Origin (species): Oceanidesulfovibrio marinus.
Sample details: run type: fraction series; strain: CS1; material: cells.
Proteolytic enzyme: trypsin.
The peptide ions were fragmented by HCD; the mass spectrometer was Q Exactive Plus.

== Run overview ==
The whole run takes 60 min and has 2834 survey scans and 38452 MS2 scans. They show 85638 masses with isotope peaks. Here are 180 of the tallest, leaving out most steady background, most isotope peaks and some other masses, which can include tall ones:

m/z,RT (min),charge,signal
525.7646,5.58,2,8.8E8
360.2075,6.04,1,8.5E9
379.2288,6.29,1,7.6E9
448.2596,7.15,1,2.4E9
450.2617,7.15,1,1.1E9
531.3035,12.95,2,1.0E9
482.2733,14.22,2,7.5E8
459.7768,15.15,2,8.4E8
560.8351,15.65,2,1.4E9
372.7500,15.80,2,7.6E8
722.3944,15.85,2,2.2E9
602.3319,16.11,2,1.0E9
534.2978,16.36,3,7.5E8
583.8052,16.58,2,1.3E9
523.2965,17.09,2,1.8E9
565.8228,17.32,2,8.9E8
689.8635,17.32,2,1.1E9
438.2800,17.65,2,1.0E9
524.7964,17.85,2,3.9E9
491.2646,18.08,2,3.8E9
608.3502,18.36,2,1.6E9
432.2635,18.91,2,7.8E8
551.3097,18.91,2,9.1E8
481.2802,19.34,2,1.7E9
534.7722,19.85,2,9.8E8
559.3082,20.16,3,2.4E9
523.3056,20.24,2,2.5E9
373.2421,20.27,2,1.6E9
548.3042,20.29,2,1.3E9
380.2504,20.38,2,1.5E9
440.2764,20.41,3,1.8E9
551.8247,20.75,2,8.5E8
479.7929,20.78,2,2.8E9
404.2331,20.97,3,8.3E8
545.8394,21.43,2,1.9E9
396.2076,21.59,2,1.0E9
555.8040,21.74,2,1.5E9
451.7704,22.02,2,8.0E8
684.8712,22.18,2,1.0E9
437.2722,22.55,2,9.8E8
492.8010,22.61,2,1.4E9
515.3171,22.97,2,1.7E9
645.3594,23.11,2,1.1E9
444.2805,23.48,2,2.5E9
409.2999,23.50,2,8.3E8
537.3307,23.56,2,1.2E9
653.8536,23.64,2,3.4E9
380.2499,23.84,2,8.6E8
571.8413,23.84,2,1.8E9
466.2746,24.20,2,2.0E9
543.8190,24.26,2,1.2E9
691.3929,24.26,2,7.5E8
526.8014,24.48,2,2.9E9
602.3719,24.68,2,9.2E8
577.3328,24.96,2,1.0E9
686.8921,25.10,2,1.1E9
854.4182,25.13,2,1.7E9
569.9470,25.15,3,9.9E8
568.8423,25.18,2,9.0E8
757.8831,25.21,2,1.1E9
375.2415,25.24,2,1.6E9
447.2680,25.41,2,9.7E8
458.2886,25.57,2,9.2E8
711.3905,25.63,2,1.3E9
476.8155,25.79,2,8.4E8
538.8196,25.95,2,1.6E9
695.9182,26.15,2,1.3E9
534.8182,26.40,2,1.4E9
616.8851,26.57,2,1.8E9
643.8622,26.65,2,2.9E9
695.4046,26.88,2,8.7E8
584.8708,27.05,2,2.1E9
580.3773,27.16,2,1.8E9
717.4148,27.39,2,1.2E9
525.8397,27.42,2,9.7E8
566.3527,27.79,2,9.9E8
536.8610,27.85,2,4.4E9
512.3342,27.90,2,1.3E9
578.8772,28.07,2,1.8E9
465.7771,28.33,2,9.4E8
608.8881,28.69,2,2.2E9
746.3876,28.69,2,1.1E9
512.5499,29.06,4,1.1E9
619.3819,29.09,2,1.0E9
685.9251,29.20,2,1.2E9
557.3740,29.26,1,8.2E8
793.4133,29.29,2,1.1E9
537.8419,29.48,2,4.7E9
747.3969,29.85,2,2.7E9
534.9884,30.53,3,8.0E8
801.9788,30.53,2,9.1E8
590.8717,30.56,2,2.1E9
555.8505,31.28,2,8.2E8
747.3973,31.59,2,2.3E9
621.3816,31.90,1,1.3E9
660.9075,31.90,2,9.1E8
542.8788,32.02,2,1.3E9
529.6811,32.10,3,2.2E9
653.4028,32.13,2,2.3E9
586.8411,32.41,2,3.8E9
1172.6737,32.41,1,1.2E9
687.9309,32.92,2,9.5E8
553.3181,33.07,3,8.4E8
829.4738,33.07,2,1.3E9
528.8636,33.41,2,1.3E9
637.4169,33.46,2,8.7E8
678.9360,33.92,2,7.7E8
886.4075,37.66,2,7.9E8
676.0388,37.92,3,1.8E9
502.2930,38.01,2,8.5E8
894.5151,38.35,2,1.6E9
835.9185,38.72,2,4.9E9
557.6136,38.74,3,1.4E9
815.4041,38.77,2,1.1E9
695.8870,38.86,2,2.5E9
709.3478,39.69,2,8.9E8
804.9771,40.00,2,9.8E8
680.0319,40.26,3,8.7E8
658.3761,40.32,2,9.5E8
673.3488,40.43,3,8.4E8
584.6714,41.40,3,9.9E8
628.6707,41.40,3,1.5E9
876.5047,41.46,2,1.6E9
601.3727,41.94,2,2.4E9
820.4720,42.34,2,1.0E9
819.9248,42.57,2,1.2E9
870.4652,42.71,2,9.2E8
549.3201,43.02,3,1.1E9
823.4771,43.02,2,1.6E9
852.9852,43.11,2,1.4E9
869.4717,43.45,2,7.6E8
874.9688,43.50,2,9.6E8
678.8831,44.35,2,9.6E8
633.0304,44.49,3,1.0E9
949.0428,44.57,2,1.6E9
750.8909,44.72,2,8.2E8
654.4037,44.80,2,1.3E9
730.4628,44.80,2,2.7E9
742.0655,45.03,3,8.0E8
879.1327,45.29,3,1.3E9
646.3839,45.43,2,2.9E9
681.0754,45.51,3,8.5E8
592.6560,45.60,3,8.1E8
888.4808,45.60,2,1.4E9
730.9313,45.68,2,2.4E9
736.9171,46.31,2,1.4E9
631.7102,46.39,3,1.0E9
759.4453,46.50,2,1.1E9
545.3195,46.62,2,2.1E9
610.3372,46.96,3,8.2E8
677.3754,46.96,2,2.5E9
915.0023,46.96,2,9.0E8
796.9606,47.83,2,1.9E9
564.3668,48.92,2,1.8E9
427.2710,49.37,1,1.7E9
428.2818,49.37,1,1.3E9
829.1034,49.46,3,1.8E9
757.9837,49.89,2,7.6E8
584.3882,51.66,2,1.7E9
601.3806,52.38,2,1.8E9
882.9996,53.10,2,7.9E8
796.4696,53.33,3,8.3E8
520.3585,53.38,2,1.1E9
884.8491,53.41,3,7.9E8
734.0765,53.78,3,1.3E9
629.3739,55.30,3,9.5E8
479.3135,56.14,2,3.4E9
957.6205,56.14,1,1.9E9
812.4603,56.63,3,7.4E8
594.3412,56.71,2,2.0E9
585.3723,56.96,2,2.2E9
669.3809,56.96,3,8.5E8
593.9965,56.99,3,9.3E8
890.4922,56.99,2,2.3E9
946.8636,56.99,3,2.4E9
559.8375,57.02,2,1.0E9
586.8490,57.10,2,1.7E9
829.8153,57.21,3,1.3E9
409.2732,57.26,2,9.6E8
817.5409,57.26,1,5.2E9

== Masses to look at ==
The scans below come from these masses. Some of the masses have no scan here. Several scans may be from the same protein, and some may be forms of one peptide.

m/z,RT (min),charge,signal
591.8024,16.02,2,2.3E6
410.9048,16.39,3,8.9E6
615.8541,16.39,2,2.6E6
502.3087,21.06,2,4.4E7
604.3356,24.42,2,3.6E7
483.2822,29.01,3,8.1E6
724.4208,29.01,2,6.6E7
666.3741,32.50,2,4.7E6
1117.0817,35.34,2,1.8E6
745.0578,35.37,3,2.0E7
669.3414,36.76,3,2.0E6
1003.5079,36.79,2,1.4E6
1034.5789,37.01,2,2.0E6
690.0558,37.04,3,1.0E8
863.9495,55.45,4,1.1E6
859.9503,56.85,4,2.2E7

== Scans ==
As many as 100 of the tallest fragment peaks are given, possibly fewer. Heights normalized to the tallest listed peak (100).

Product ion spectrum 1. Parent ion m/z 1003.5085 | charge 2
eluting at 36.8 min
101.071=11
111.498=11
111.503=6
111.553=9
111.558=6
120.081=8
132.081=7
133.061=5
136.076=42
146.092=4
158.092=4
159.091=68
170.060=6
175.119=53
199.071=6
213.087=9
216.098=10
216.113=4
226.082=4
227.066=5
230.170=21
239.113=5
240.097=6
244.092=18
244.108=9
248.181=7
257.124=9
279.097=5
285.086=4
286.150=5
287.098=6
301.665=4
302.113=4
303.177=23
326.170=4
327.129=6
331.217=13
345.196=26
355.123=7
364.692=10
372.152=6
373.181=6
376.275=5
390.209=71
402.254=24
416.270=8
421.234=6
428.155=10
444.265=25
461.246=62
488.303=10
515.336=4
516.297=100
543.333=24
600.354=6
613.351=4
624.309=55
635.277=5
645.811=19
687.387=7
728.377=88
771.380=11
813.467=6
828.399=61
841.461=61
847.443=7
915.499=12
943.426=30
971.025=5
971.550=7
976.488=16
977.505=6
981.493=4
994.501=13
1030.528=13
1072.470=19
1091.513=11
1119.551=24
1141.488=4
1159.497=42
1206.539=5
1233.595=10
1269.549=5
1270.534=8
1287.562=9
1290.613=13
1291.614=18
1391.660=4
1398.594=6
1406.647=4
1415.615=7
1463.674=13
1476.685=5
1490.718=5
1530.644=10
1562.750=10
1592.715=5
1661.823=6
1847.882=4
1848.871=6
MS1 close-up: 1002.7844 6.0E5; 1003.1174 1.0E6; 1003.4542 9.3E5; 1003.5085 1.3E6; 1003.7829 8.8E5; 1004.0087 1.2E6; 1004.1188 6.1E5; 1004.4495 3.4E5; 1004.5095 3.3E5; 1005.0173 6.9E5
Shortlist:
  [+229.1629]-DVVGSLDDETMVQVNR (99%)
Annotation:
ion	m/z
y1	175.119
b1	345.196
b2	444.265
b3	543.333
whole tag	230.170
y8	976.488
b8	1030.528
p-18^2	994.501
y13	1463.674
b7	915.499
y9	1091.513
immonium Q	101.071
y14	1562.750
a2	416.270
b5	687.387
y7	847.443
y15	1661.823
b4	600.354
b12	1490.718
y10	1206.539
b11	1391.660
y1-17	158.092
a3	515.336
y12	1406.647

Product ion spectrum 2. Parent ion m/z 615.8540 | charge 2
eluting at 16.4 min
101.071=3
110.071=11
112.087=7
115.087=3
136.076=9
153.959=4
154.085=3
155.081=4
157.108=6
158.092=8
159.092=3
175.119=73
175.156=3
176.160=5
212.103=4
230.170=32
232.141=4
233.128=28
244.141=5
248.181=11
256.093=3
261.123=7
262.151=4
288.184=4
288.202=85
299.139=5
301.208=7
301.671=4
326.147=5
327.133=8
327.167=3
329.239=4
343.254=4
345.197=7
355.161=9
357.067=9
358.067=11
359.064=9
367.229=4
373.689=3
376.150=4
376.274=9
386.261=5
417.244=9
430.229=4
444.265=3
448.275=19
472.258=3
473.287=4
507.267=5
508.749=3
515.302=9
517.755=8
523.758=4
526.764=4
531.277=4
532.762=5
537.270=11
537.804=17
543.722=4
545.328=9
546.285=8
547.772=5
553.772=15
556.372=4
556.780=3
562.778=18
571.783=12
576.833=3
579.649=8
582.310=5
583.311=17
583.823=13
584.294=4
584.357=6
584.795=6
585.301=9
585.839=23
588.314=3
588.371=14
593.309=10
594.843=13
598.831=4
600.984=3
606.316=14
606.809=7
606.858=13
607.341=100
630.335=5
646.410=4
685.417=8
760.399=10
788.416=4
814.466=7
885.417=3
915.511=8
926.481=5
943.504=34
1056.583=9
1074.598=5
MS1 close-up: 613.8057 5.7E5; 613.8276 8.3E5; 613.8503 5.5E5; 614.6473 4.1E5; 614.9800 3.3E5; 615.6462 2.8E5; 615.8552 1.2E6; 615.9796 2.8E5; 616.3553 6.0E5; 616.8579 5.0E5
Shortlist:
  [+229.1629]-GRLEEELR (98%)
Annotation:
ion	m/z
p-17^2	607.341
y2	288.202
y1	175.119
b6	943.504
whole tag	230.170
p-18^2	606.858
b7	1056.583
y3	417.244
y1-17	158.092
b4	685.417
y4	546.285
a6	915.511
b5	814.466
immonium R-17	112.087
y1-18	157.108
b6-17	926.481
y6	788.416
b3	556.372
b6^2	472.258

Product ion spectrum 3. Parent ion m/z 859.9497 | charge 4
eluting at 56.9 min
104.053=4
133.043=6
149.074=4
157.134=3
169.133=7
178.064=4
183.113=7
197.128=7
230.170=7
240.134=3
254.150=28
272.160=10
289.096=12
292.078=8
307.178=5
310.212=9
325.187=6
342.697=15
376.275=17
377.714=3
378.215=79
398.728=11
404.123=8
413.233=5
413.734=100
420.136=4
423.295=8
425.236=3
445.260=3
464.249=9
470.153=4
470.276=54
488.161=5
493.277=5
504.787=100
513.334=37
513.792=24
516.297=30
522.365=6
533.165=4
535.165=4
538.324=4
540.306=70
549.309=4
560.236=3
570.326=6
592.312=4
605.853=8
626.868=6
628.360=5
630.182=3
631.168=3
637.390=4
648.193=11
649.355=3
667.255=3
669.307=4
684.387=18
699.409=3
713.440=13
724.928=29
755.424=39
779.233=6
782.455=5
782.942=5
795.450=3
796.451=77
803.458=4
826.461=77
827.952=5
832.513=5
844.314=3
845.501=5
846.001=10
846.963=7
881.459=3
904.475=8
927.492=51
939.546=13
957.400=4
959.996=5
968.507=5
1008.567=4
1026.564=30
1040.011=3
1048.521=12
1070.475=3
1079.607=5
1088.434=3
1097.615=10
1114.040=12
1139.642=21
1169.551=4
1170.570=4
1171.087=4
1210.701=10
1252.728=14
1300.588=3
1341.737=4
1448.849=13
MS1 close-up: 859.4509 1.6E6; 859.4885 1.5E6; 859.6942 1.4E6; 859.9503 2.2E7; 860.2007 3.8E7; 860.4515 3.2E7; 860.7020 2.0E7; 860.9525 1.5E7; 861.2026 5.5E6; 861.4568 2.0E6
Shortlist:
  [+229.1629]-NTAPAAAISALMC[+57.0215]QDEDPVLLVMPADHK[+229.1629] (99%)
Annotation:
ion	m/z
b7	826.461
y5	796.451
y6	927.492
b6	755.424
y2	513.334
b3	516.297
y11^2	724.928
internal AIS-18	254.150
y8	1139.642
b5	684.387
y1	376.275
y9	1252.728
b8	939.546
y11	1448.849
internal C[+57.0215]Q	289.096
y17^2	1114.040
y16^2	1048.521
y5^2	398.728
b10	1097.615
internal AIS	272.160
b11	1210.701
y6^2	464.249
internal PVL	310.212
internal C[+57.0215]QD	404.123
y14^2	904.475
internal PVLL	423.295
internal MC[+57.0215]	292.078
internal PV-28	169.133
whole tag	230.170
internal PV	197.128
y13^2	846.963
y8^2	570.326
y9^2	626.868
immonium C(cam)	133.043
internal PVLLV	522.365
y15-17^2	959.996
b10-18	1079.607
y15^2	968.507
y3	628.360
internal QDED	488.161
internal C[+57.0215]QDE	533.165
internal MC[+57.0215]Q	420.136
b9-18	1008.567
internal MC[+57.0215]QD	535.165
immonium M	104.053
b12	1341.737
internal APA	240.134
internal DPVL	425.236
b2	445.260
y16-17^2	1040.011

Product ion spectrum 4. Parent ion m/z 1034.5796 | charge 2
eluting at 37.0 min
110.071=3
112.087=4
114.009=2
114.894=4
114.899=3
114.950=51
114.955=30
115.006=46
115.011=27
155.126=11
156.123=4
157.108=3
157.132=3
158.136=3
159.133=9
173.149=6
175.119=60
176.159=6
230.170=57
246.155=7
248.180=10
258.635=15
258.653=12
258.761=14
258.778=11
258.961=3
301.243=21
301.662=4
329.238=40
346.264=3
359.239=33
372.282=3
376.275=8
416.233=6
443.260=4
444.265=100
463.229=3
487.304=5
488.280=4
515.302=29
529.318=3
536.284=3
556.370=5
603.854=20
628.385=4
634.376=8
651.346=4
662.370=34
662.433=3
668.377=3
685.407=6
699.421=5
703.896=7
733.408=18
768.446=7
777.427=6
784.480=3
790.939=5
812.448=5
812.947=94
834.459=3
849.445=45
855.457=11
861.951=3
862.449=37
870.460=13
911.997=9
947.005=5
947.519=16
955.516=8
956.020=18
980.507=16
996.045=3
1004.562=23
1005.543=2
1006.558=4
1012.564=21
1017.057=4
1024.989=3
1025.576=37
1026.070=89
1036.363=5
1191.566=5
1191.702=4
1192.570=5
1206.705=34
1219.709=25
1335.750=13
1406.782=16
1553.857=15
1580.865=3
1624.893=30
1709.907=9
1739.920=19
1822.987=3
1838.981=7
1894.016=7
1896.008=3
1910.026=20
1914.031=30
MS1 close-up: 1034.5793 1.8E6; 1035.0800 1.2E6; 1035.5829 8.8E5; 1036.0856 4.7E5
Shortlist:
  [+229.1629]-VDAFAEK[+229.1629]PTYELAR (99%)
Annotation:
ion	m/z
b2	444.265
y12^2	812.947
p-17^2	1026.070
y1	175.119
whole tag	230.170
y7	849.445
b1	329.238
b6	862.449
p-18^2	1025.576
y8	1206.705
b4	662.370
y3	359.239
y12	1624.893
b3	515.302
b7	1219.709
a1	301.243
y8^2	603.854
y13	1739.920
b5	733.408
b13^2	947.519
y10	1406.782
y11	1553.857
y13^2	870.460
y9	1335.750
b11^2	855.457
b12^2	911.997
b11	1709.907
a4	634.376
y10^2	703.896
y2	246.155
b13	1894.016
internal EK[+229.1629]PT	685.407
y11^2	777.427
a3	487.304
b10^2	790.939
y4	488.280
y5	651.346
immonium R-17	112.087
y1-18	157.108
a6	834.459
y13-17^2	861.951
y9^2	668.377
b12	1822.987
b10	1580.865

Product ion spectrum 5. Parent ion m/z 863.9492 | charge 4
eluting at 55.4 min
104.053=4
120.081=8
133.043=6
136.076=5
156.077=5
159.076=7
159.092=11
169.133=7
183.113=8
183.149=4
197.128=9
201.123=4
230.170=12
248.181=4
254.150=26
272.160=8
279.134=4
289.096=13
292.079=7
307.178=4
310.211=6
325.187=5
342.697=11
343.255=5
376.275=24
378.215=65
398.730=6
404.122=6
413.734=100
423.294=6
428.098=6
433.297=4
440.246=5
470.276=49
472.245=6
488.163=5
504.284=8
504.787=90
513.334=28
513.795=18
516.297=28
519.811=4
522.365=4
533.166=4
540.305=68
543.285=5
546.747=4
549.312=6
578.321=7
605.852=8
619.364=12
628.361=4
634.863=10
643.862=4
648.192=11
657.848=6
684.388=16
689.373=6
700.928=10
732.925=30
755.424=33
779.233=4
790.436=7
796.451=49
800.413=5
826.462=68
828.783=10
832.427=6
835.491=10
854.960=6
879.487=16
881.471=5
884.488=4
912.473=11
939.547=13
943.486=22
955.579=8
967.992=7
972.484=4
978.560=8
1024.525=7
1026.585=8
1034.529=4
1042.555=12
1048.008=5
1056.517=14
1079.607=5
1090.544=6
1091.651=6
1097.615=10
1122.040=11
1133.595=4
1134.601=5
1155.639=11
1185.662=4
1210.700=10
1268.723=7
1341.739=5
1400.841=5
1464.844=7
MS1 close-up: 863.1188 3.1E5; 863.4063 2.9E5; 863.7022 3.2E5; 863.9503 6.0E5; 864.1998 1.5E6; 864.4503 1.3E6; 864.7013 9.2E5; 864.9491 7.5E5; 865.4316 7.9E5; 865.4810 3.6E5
Compared with scan 3, the neutral mass is about 16.00 Da heavier. Recurring here: that scan's b10, b11, b12, y1, y2, y3, y5 and y5^2. Moved by the same mass, divided by the ion's charge: scan 3's y6 to 943.486, y6^2 to 472.245, y8 to 1155.639, y8^2 to 578.321, y9 to 1268.723.
Shortlist:
  [+229.1629]-NTAPAAAISALMC[+57.0215]QDEDPVLLVM[+15.9949]PADHK[+229.1629] (99%)
Annotation:
ion	m/z
b7	826.462
y5	796.451
b6	755.424
y11^2	732.925
b3	516.297
y2	513.334
internal AIS-18	254.150
y1	376.275
y6	943.486
y6-64	879.487
b5	684.388
y16^2	1056.517
b8	939.547
whole tag	230.170
y7	1042.555
y8	1155.639
y17^2	1122.040
y14^2	912.473
y9^2	634.863
b10	1097.615
b11	1210.700
y11-64^2	700.928
y7-64	978.560
internal AIS	272.160
b9	1026.585
y12^2	790.436
y9	1268.723
y15-17^2	967.992
y16-64^2	1024.525
y11	1464.844
y8^2	578.321
immonium C(cam)	133.043
y6^2	472.245
internal PVL	310.211
y13^2	854.960
internal PVLL	423.294
internal C[+57.0215]QD	404.122
y5^2	398.730
b10-18	1079.607
internal QDED	488.163
y6-64^2	440.246
b12	1341.739
y11-64	1400.841
y16-17^2	1048.008
immonium M	104.053
internal PVLLV	522.365
y3	628.361
internal C[+57.0215]QDE	533.166

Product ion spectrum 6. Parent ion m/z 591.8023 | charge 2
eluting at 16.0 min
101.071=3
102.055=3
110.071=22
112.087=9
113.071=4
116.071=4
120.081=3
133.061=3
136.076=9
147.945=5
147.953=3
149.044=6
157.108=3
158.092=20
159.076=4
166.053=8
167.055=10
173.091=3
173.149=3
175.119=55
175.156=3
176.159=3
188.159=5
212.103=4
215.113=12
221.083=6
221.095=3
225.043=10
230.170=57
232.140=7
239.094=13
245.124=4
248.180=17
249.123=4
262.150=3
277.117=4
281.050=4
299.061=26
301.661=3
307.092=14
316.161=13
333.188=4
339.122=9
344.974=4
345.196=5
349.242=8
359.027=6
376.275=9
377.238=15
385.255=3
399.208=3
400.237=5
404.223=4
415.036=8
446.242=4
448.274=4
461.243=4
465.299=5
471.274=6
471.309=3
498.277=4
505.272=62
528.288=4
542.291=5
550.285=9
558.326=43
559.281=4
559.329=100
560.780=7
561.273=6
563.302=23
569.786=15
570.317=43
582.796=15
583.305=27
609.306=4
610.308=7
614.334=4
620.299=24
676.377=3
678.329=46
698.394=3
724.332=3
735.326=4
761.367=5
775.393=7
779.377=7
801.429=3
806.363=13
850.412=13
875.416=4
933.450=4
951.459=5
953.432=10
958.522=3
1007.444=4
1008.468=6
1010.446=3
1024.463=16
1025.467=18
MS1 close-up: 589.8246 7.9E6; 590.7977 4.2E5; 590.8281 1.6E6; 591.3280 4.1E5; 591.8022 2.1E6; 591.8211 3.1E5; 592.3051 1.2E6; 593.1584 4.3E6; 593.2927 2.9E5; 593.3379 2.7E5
Shortlist:
  [+229.1629]-FADDTATGR (99%)
Annotation:
ion	m/z
y5	505.272
whole tag	230.170
y1	175.119
b4	678.329
y6	620.299
b3	563.302
y1-17	158.092
p-18^2	582.796
b1	377.238
b6	850.412
y8	806.363
y3-17	316.161
y2-17	215.113
immonium R-17	112.087
a1	349.242
b5	779.377
y2	232.140
b5-18	761.367
b7	951.459
b2	448.274
y7	735.326
y3	333.188
b7-18	933.450
y4	404.223
y1-18	157.108
immonium F	120.081

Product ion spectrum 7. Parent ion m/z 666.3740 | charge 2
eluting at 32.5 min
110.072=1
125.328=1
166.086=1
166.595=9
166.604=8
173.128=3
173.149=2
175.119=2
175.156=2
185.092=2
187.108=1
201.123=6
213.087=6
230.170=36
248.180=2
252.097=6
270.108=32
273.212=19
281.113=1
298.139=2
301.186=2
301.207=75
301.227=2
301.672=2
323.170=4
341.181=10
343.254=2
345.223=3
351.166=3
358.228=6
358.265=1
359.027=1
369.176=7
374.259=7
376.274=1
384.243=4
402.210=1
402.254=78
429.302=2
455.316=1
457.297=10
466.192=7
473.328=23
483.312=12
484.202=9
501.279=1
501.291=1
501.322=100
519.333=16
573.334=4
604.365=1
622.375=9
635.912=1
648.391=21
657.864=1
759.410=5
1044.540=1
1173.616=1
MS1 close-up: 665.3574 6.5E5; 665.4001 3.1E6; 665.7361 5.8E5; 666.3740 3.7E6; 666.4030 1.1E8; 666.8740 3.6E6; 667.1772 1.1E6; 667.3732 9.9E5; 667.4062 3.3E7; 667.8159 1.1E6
Shortlist:
  [+229.1629]-ATLEDVEGLR (60%)
  other (40%)
Annotation:
ion	m/z
b2	402.254
b1	301.207
whole tag	230.170
a1	273.212
a2	374.259
b5	759.410
b2-18	384.243
y5	573.334
y3	345.223
y1	175.119
p-17^2	657.864
b8	1044.540

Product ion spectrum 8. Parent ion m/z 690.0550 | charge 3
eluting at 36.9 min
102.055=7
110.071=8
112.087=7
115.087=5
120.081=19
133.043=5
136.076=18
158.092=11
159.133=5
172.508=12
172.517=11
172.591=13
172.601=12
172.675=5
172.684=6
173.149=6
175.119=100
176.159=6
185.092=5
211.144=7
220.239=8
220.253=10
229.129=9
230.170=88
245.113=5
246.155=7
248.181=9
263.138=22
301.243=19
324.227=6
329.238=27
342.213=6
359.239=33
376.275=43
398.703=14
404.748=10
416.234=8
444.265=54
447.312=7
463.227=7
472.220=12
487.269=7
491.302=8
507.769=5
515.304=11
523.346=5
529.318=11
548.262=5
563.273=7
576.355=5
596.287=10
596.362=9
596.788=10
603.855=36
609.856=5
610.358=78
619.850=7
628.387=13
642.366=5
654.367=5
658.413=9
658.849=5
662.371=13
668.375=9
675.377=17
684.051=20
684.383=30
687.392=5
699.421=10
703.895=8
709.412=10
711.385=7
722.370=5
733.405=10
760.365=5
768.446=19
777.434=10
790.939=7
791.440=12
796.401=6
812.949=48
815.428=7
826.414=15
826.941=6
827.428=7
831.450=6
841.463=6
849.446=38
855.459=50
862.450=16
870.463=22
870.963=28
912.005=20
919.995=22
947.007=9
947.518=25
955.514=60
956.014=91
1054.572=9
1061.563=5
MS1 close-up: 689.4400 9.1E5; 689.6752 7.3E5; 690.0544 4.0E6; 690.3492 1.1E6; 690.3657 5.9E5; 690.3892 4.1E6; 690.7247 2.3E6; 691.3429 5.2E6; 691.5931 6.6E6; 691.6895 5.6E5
Same neutral mass as scan 4, at another charge and at about the same time. Recurring here: scan 4's y3, y7, y8^2, y9^2, y10^2, y11^2, y12^2 and y13^2.
Shortlist:
  [+229.1629]-VDAFAEK[+229.1629]PTYELAR (99%)
Annotation:
ion	m/z
y1	175.119
whole tag	230.170
b7^2	610.358
b2	444.265
b11^2	855.459
y12^2	812.949
y7	849.446
y8^2	603.855
y3	359.239
p-17^3	684.383
y13^2 13C	870.963
b1	329.238
b13^2	947.518
y13^2	870.463
p-18^3	684.051
b12^2	912.005
immonium F	120.081
a1	301.243
immonium Y	136.076
b6	862.450
b4	662.371
b10^2 13C	791.440
y1-17	158.092
b3	515.304
b9^2	709.412
b5	733.405
y11^2	777.434
y2-17	229.129
y9^2	668.375
y10^2	703.895
b10^2	790.939
immonium E	102.055
immonium R-17	112.087
y2	246.155
y3-17	342.213

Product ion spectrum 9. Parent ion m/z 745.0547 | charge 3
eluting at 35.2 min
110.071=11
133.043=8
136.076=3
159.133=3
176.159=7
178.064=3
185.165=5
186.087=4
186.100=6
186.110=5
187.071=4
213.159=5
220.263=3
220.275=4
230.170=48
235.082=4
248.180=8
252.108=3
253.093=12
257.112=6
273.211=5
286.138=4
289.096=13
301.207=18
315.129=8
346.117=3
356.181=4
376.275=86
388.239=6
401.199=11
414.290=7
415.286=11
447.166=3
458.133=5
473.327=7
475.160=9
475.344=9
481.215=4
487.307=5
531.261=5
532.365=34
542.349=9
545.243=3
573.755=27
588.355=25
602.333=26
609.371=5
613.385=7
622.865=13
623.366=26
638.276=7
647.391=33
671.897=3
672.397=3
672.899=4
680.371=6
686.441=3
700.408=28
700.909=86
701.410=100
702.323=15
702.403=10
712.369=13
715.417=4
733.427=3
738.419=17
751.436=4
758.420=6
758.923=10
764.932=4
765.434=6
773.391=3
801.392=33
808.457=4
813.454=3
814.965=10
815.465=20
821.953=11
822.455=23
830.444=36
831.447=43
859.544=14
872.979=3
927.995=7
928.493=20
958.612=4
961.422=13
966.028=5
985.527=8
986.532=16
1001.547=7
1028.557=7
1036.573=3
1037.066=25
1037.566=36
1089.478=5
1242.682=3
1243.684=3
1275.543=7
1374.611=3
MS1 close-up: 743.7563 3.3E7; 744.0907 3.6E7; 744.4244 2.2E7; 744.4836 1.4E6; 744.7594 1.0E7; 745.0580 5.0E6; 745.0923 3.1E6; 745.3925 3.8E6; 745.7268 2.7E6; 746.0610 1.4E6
Shortlist:
  [+229.1629]-DAN[+0.9840]GNVC[+57.0215]QGEVLVDGVK[+229.1629] (95%)
Annotation:
ion	m/z
y1	376.275
whole tag	230.170
y3	532.365
y4	647.391
b6	801.392
b5	702.323
y6	859.544
b7	961.422
internal C[+57.0215]QGE	475.160
y2	475.344
immonium C(cam)	133.043
internal QGE	315.129
b10	1275.543
a2	388.239
b8	1089.478
b3	531.261
y7	958.612
internal GEV	286.138
internal C[+57.0215]QG	346.117
b11	1374.611

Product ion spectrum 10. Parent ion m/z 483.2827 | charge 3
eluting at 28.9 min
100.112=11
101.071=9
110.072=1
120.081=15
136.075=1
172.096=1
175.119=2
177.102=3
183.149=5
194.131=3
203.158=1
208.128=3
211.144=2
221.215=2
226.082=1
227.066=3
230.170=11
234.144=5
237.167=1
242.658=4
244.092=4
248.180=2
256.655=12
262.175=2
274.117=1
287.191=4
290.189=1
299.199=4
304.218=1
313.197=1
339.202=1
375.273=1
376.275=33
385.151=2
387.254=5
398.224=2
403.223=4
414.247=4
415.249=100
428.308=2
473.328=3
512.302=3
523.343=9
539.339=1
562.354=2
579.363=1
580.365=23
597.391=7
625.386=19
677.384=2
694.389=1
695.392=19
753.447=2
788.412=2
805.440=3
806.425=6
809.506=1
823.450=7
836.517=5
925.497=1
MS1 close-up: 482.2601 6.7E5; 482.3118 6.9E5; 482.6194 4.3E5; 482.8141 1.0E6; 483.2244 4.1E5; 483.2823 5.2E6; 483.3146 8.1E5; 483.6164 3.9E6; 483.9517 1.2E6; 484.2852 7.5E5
Shortlist:
  [+229.1629]-GQPLQDGFK[+229.1629] (99%)
Annotation:
ion	m/z
b2	415.249
y1	376.275
y3	580.365
y4	695.392
b4	625.386
immonium F	120.081
whole tag	230.170
y2	523.343
immonium Q	101.071
y5	823.450
a4	597.391
y5-17	806.425
internal PL-28	183.149
a2	387.254
y5-18^2	403.223
b1	287.191
internal QD	244.092
y5-18	805.440
b3	512.302
y4-18	677.384
y3-18	562.354
internal PL	211.144
b5	753.447
b2-17	398.224
y2^2	262.175
internal QPL	339.202
b7	925.497

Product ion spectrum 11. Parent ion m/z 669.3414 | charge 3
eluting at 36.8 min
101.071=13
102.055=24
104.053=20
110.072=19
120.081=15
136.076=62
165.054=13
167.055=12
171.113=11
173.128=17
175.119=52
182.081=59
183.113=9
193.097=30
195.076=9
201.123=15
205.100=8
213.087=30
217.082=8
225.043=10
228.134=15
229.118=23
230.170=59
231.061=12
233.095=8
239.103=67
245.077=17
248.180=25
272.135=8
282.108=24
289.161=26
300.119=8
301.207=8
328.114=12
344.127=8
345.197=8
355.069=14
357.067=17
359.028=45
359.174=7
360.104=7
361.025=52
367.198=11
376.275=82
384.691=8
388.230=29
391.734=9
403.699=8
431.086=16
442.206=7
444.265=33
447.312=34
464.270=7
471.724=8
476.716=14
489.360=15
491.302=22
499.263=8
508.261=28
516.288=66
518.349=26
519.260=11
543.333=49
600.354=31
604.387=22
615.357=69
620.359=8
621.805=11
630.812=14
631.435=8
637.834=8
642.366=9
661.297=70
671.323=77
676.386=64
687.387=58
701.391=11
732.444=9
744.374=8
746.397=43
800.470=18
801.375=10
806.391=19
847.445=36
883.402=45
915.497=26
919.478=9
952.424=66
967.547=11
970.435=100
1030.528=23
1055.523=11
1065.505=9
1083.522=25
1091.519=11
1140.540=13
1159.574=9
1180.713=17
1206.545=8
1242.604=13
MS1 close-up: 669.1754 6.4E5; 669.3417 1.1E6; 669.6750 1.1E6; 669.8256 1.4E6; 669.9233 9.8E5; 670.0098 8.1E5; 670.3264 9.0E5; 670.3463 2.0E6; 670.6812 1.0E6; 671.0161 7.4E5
Same neutral mass as scan 1, in a different charge state and at about the same time. The peaks in common include that scan's b4, b5, b7, b8, y1, y7, y9 and y10.
Shortlist:
  [+229.1629]-DVVGSLDDETMVQVNR (99%)
Annotation:
ion	m/z
y5	615.357
y4	516.288
whole tag	230.170
b5	687.387
y1	175.119
b3	543.333
y6	746.397
y7	847.445
b2	444.265
b4	600.354
y3	388.230
y2	289.161
b7	915.497
immonium E	102.055
b8	1030.528
immonium M	104.053
b6	800.470
immonium Q	101.071
b10-18	1242.604
y9	1091.519
b9	1159.574
y4-17	499.263
y10	1206.545
b1	345.197
y2-17	272.135
internal DDE	360.104
internal MVQ	359.174

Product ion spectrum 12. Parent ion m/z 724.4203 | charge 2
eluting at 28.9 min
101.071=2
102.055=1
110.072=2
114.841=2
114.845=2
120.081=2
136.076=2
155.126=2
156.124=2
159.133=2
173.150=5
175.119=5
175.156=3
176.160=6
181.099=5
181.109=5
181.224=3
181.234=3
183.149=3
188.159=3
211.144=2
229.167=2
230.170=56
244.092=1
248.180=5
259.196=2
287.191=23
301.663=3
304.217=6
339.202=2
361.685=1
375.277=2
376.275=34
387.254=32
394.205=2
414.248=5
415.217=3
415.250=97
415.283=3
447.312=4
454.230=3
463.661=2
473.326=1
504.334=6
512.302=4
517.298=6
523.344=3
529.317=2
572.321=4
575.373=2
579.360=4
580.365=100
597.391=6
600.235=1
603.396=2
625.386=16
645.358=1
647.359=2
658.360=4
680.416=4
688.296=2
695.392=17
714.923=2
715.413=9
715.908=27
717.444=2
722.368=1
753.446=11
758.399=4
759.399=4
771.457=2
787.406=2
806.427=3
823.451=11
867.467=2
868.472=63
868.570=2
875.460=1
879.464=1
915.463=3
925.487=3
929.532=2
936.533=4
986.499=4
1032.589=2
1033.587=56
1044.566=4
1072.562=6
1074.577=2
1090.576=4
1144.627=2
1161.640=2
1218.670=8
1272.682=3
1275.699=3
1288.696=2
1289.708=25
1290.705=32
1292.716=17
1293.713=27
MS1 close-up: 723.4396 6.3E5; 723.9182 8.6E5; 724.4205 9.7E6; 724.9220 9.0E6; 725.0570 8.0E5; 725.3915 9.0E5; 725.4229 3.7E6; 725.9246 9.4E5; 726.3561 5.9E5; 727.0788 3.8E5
The same neutral mass as scan 10, at another charge and at about the same time. Recurring here: scan 10's b4, b5, b7, y1, y2, y3, y4 and y5.
Shortlist:
  [+229.1629]-GQPLQDGFK[+229.1629] (99%)
Annotation:
ion	m/z
y3	580.365
b2	415.250
b6	868.472
y7	1033.587
whole tag	230.170
y1	376.275
a2	387.254
p-17^2	715.908
b1	287.191
y4	695.392
b4	625.386
y5	823.451
b5	753.446
p-18^2	715.413
y7^2	517.298
b8	1072.562
a4	597.391
y8-18^2	572.321
y6	936.533
a8	1044.566
b3	512.302
y5-17	806.427
internal PL-28	183.149
y2	523.344
b7	925.487
internal PLQD	454.230
internal QPL	339.202
internal PL	211.144
y8-17	1144.627
a1	259.196
y8	1161.640
immonium F	120.081
immonium Q	101.071
internal QD	244.092
Another precursor seems to contribute: [+229.1629]-DAIEEQALNENNVQK[+229.1629] (3+, m/z 725.06): y2 504.334, b3 529.317, b4 658.360, y4 717.444, b5 787.406, b6 915.463, b7 986.499, y7 1074.577

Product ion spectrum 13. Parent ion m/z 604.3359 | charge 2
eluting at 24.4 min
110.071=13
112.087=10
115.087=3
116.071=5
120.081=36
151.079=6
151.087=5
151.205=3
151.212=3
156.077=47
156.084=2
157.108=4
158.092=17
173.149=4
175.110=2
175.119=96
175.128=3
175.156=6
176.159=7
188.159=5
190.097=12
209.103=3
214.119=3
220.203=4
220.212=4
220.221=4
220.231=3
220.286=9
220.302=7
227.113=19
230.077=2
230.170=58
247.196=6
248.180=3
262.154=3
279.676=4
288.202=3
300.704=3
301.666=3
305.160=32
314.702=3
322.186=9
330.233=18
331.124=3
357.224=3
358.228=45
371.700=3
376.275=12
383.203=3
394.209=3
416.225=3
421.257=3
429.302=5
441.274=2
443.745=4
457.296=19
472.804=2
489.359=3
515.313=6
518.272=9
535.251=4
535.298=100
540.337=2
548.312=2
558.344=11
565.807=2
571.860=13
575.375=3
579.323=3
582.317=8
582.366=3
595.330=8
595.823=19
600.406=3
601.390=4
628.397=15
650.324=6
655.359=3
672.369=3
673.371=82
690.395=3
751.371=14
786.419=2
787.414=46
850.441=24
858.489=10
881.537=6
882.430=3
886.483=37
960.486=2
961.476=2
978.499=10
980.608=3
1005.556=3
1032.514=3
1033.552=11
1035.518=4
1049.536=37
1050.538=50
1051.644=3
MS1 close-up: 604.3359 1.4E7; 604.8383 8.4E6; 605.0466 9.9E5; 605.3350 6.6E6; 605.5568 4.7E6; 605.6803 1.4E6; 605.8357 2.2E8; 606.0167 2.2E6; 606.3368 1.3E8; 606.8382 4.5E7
Shortlist:
  [+229.1629]-QVTDNVFR (99%)
Annotation:
ion	m/z
y4	535.298
y1	175.119
b4	673.371
whole tag	230.170
b5	787.414
b1	358.228
b6	886.483
immonium F	120.081
y2-17	305.160
y7	850.441
p-17^2	595.823
b2	457.296
a1	330.233
y1-17	158.092
y6	751.371
b3	558.344
b7	1033.552
immonium R-17	112.087
a6	858.489
y4-17	518.272
y2	322.186
p-18^2	595.330
y5	650.324
a2	429.302
y1-18	157.108
b4-18	655.359
a7	1005.556
y3	421.257
internal NV	214.119
internal TDN	331.124
internal DN	230.077
b3-18	540.337

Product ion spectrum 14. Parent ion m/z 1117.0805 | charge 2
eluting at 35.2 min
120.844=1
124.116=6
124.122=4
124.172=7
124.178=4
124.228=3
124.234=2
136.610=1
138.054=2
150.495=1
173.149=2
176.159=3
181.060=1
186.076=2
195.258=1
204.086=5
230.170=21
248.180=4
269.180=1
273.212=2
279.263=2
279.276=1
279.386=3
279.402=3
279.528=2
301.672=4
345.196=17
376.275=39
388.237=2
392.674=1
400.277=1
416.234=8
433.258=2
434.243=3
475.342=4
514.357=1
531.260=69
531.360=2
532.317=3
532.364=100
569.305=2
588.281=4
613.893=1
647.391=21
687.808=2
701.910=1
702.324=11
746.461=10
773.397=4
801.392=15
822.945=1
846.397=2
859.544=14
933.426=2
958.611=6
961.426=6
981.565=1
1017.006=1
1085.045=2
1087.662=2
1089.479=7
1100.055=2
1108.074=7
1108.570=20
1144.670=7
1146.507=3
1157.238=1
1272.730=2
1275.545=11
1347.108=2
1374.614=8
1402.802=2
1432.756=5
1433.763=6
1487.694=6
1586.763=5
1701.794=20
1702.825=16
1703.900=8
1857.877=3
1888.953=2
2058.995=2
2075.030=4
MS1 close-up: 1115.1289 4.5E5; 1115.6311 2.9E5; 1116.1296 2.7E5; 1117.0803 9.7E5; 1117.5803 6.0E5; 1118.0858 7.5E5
The same neutral mass as scan 9, in a different charge state and at about the same time. Shared peaks include that scan's b10, b11, y1, y2, y3, y4, y6 and y7.
Shortlist:
  [+229.1629]-DAN[+0.9840]GNVC[+57.0215]QGEVLVDGVK[+229.1629] (99%)
Annotation:
ion	m/z
y3	532.364
b3	531.260
y1	376.275
y4	647.391
whole tag	230.170
b14	1701.794
p-17^2	1108.570
b1	345.196
b6	801.392
y6	859.544
b10	1275.545
b5	702.324
y5	746.461
b2	416.234
b11	1374.614
p-18^2	1108.074
y9	1144.670
b8	1089.479
y7	958.611
b7	961.426
y11 13C	1433.763
b12	1487.694
y11	1432.756
b13	1586.763
a6	773.397
y2	475.342
b4	588.281
b16	1857.877
b9	1146.507
y16	1888.953
y10	1272.730
a7	933.426
a2	388.237
y8	1087.662
y3-18	514.357

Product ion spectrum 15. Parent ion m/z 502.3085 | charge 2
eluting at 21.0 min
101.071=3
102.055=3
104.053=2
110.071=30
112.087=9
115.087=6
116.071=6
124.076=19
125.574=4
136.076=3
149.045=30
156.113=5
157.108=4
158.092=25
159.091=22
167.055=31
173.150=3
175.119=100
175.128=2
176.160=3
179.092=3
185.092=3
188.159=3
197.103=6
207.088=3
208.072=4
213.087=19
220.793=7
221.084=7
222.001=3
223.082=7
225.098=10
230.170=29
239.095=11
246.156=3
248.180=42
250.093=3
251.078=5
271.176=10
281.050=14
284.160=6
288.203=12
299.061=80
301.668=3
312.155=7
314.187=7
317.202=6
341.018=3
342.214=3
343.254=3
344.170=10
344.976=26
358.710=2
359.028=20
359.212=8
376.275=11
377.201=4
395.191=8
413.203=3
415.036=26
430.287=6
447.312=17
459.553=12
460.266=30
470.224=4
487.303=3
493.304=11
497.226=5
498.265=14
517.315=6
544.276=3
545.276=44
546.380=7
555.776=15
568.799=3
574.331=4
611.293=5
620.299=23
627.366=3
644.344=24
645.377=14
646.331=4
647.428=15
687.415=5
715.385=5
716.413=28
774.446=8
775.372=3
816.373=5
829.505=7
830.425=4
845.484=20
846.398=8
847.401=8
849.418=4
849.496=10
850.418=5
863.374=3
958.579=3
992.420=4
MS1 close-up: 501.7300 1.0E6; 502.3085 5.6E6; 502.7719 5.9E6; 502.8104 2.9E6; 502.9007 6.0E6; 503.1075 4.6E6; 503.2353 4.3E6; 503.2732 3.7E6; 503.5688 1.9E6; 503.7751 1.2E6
Shortlist:
  [+229.1629]-SISQALR (99%)
Annotation:
ion	m/z
y1	175.119
whole tag	230.170
b5	716.413
y1-17	158.092
b4	645.377
y2	288.203
p-18^2	493.304
y2-17	271.176
immonium R-17	112.087
b6	829.505
b1	317.202
b3	517.315
b2	430.287
y6	687.415
y5	574.331
y1-18	157.108
y4	487.303
y3-17	342.214
immonium Q	101.071
b4-18	627.366

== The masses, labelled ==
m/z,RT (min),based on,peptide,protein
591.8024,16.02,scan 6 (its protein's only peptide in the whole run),[+229.1629]-FADDTATGR,DNA polymerase III subunit delta (A0ABX6NDE8) (rests on one peptide)
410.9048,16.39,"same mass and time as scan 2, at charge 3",[+229.1629]-GRLEEELR,GTP-binding protein HSR1 (A0A6P1ZGG6)
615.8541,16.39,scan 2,[+229.1629]-GRLEEELR,GTP-binding protein HSR1 (A0A6P1ZGG6)
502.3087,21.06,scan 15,[+229.1629]-SISQALR,GTP-binding protein HSR1 (A0A6P1ZGG6)
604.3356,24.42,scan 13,[+229.1629]-QVTDNVFR,GTP-binding protein HSR1 (A0A6P1ZGG6)
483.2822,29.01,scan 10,[+229.1629]-GQPLQDGFK[+229.1629],mannose-1-phosphate guanylyltransferase (A0ABX6NGU3)
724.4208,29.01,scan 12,[+229.1629]-GQPLQDGFK[+229.1629],mannose-1-phosphate guanylyltransferase (A0ABX6NGU3)
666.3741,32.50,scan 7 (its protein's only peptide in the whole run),[+229.1629]-ATLEDVEGLR (uncertain),"SDR family oxidoreductase (A0ABX6NFP5), if the peptide is right (rests on one peptide)"
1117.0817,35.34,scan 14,[+229.1629]-DAN[+0.9840]GNVC[+57.0215]QGEVLVDGVK[+229.1629],mannose-1-phosphate guanylyltransferase (A0ABX6NGU3)
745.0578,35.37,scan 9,[+229.1629]-DAN[+0.9840]GNVC[+57.0215]QGEVLVDGVK[+229.1629],mannose-1-phosphate guanylyltransferase (A0ABX6NGU3)
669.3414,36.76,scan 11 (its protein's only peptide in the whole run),[+229.1629]-DVVGSLDDETMVQVNR,Type II toxin-antitoxin system PemK/MazF family toxin (A0ABX6NHC3) (rests on one peptide)
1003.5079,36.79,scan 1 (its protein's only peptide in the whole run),[+229.1629]-DVVGSLDDETMVQVNR,Type II toxin-antitoxin system PemK/MazF family toxin (A0ABX6NHC3) (rests on one peptide)
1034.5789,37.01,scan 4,[+229.1629]-VDAFAEK[+229.1629]PTYELAR,mannose-1-phosphate guanylyltransferase (A0ABX6NGU3)
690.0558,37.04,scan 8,[+229.1629]-VDAFAEK[+229.1629]PTYELAR,mannose-1-phosphate guanylyltransferase (A0ABX6NGU3)
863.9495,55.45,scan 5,[+229.1629]-NTAPAAAISALMC[+57.0215]QDEDPVLLVM[+15.9949]PADHK[+229.1629],mannose-1-phosphate guanylyltransferase (A0ABX6NGU3)
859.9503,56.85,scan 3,[+229.1629]-NTAPAAAISALMC[+57.0215]QDEDPVLLVMPADHK[+229.1629],mannose-1-phosphate guanylyltransferase (A0ABX6NGU3)

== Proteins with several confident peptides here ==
- Scans 2, 13 and 15: 3 peptides of GTP-binding protein HSR1 (DQK91_11945, A0A6P1ZGG6). These scans cover residues 112-118, 429-436 and 520-527 of its 595 residues.
- Scans 3, 4, 5, 8, 9, 10, 12 and 14: 4 peptides of mannose-1-phosphate guanylyltransferase (E8L03_12975, A0ABX6NGU3). These scans cover residues 86-113, 155-177 and 280-296 of its 469 residues.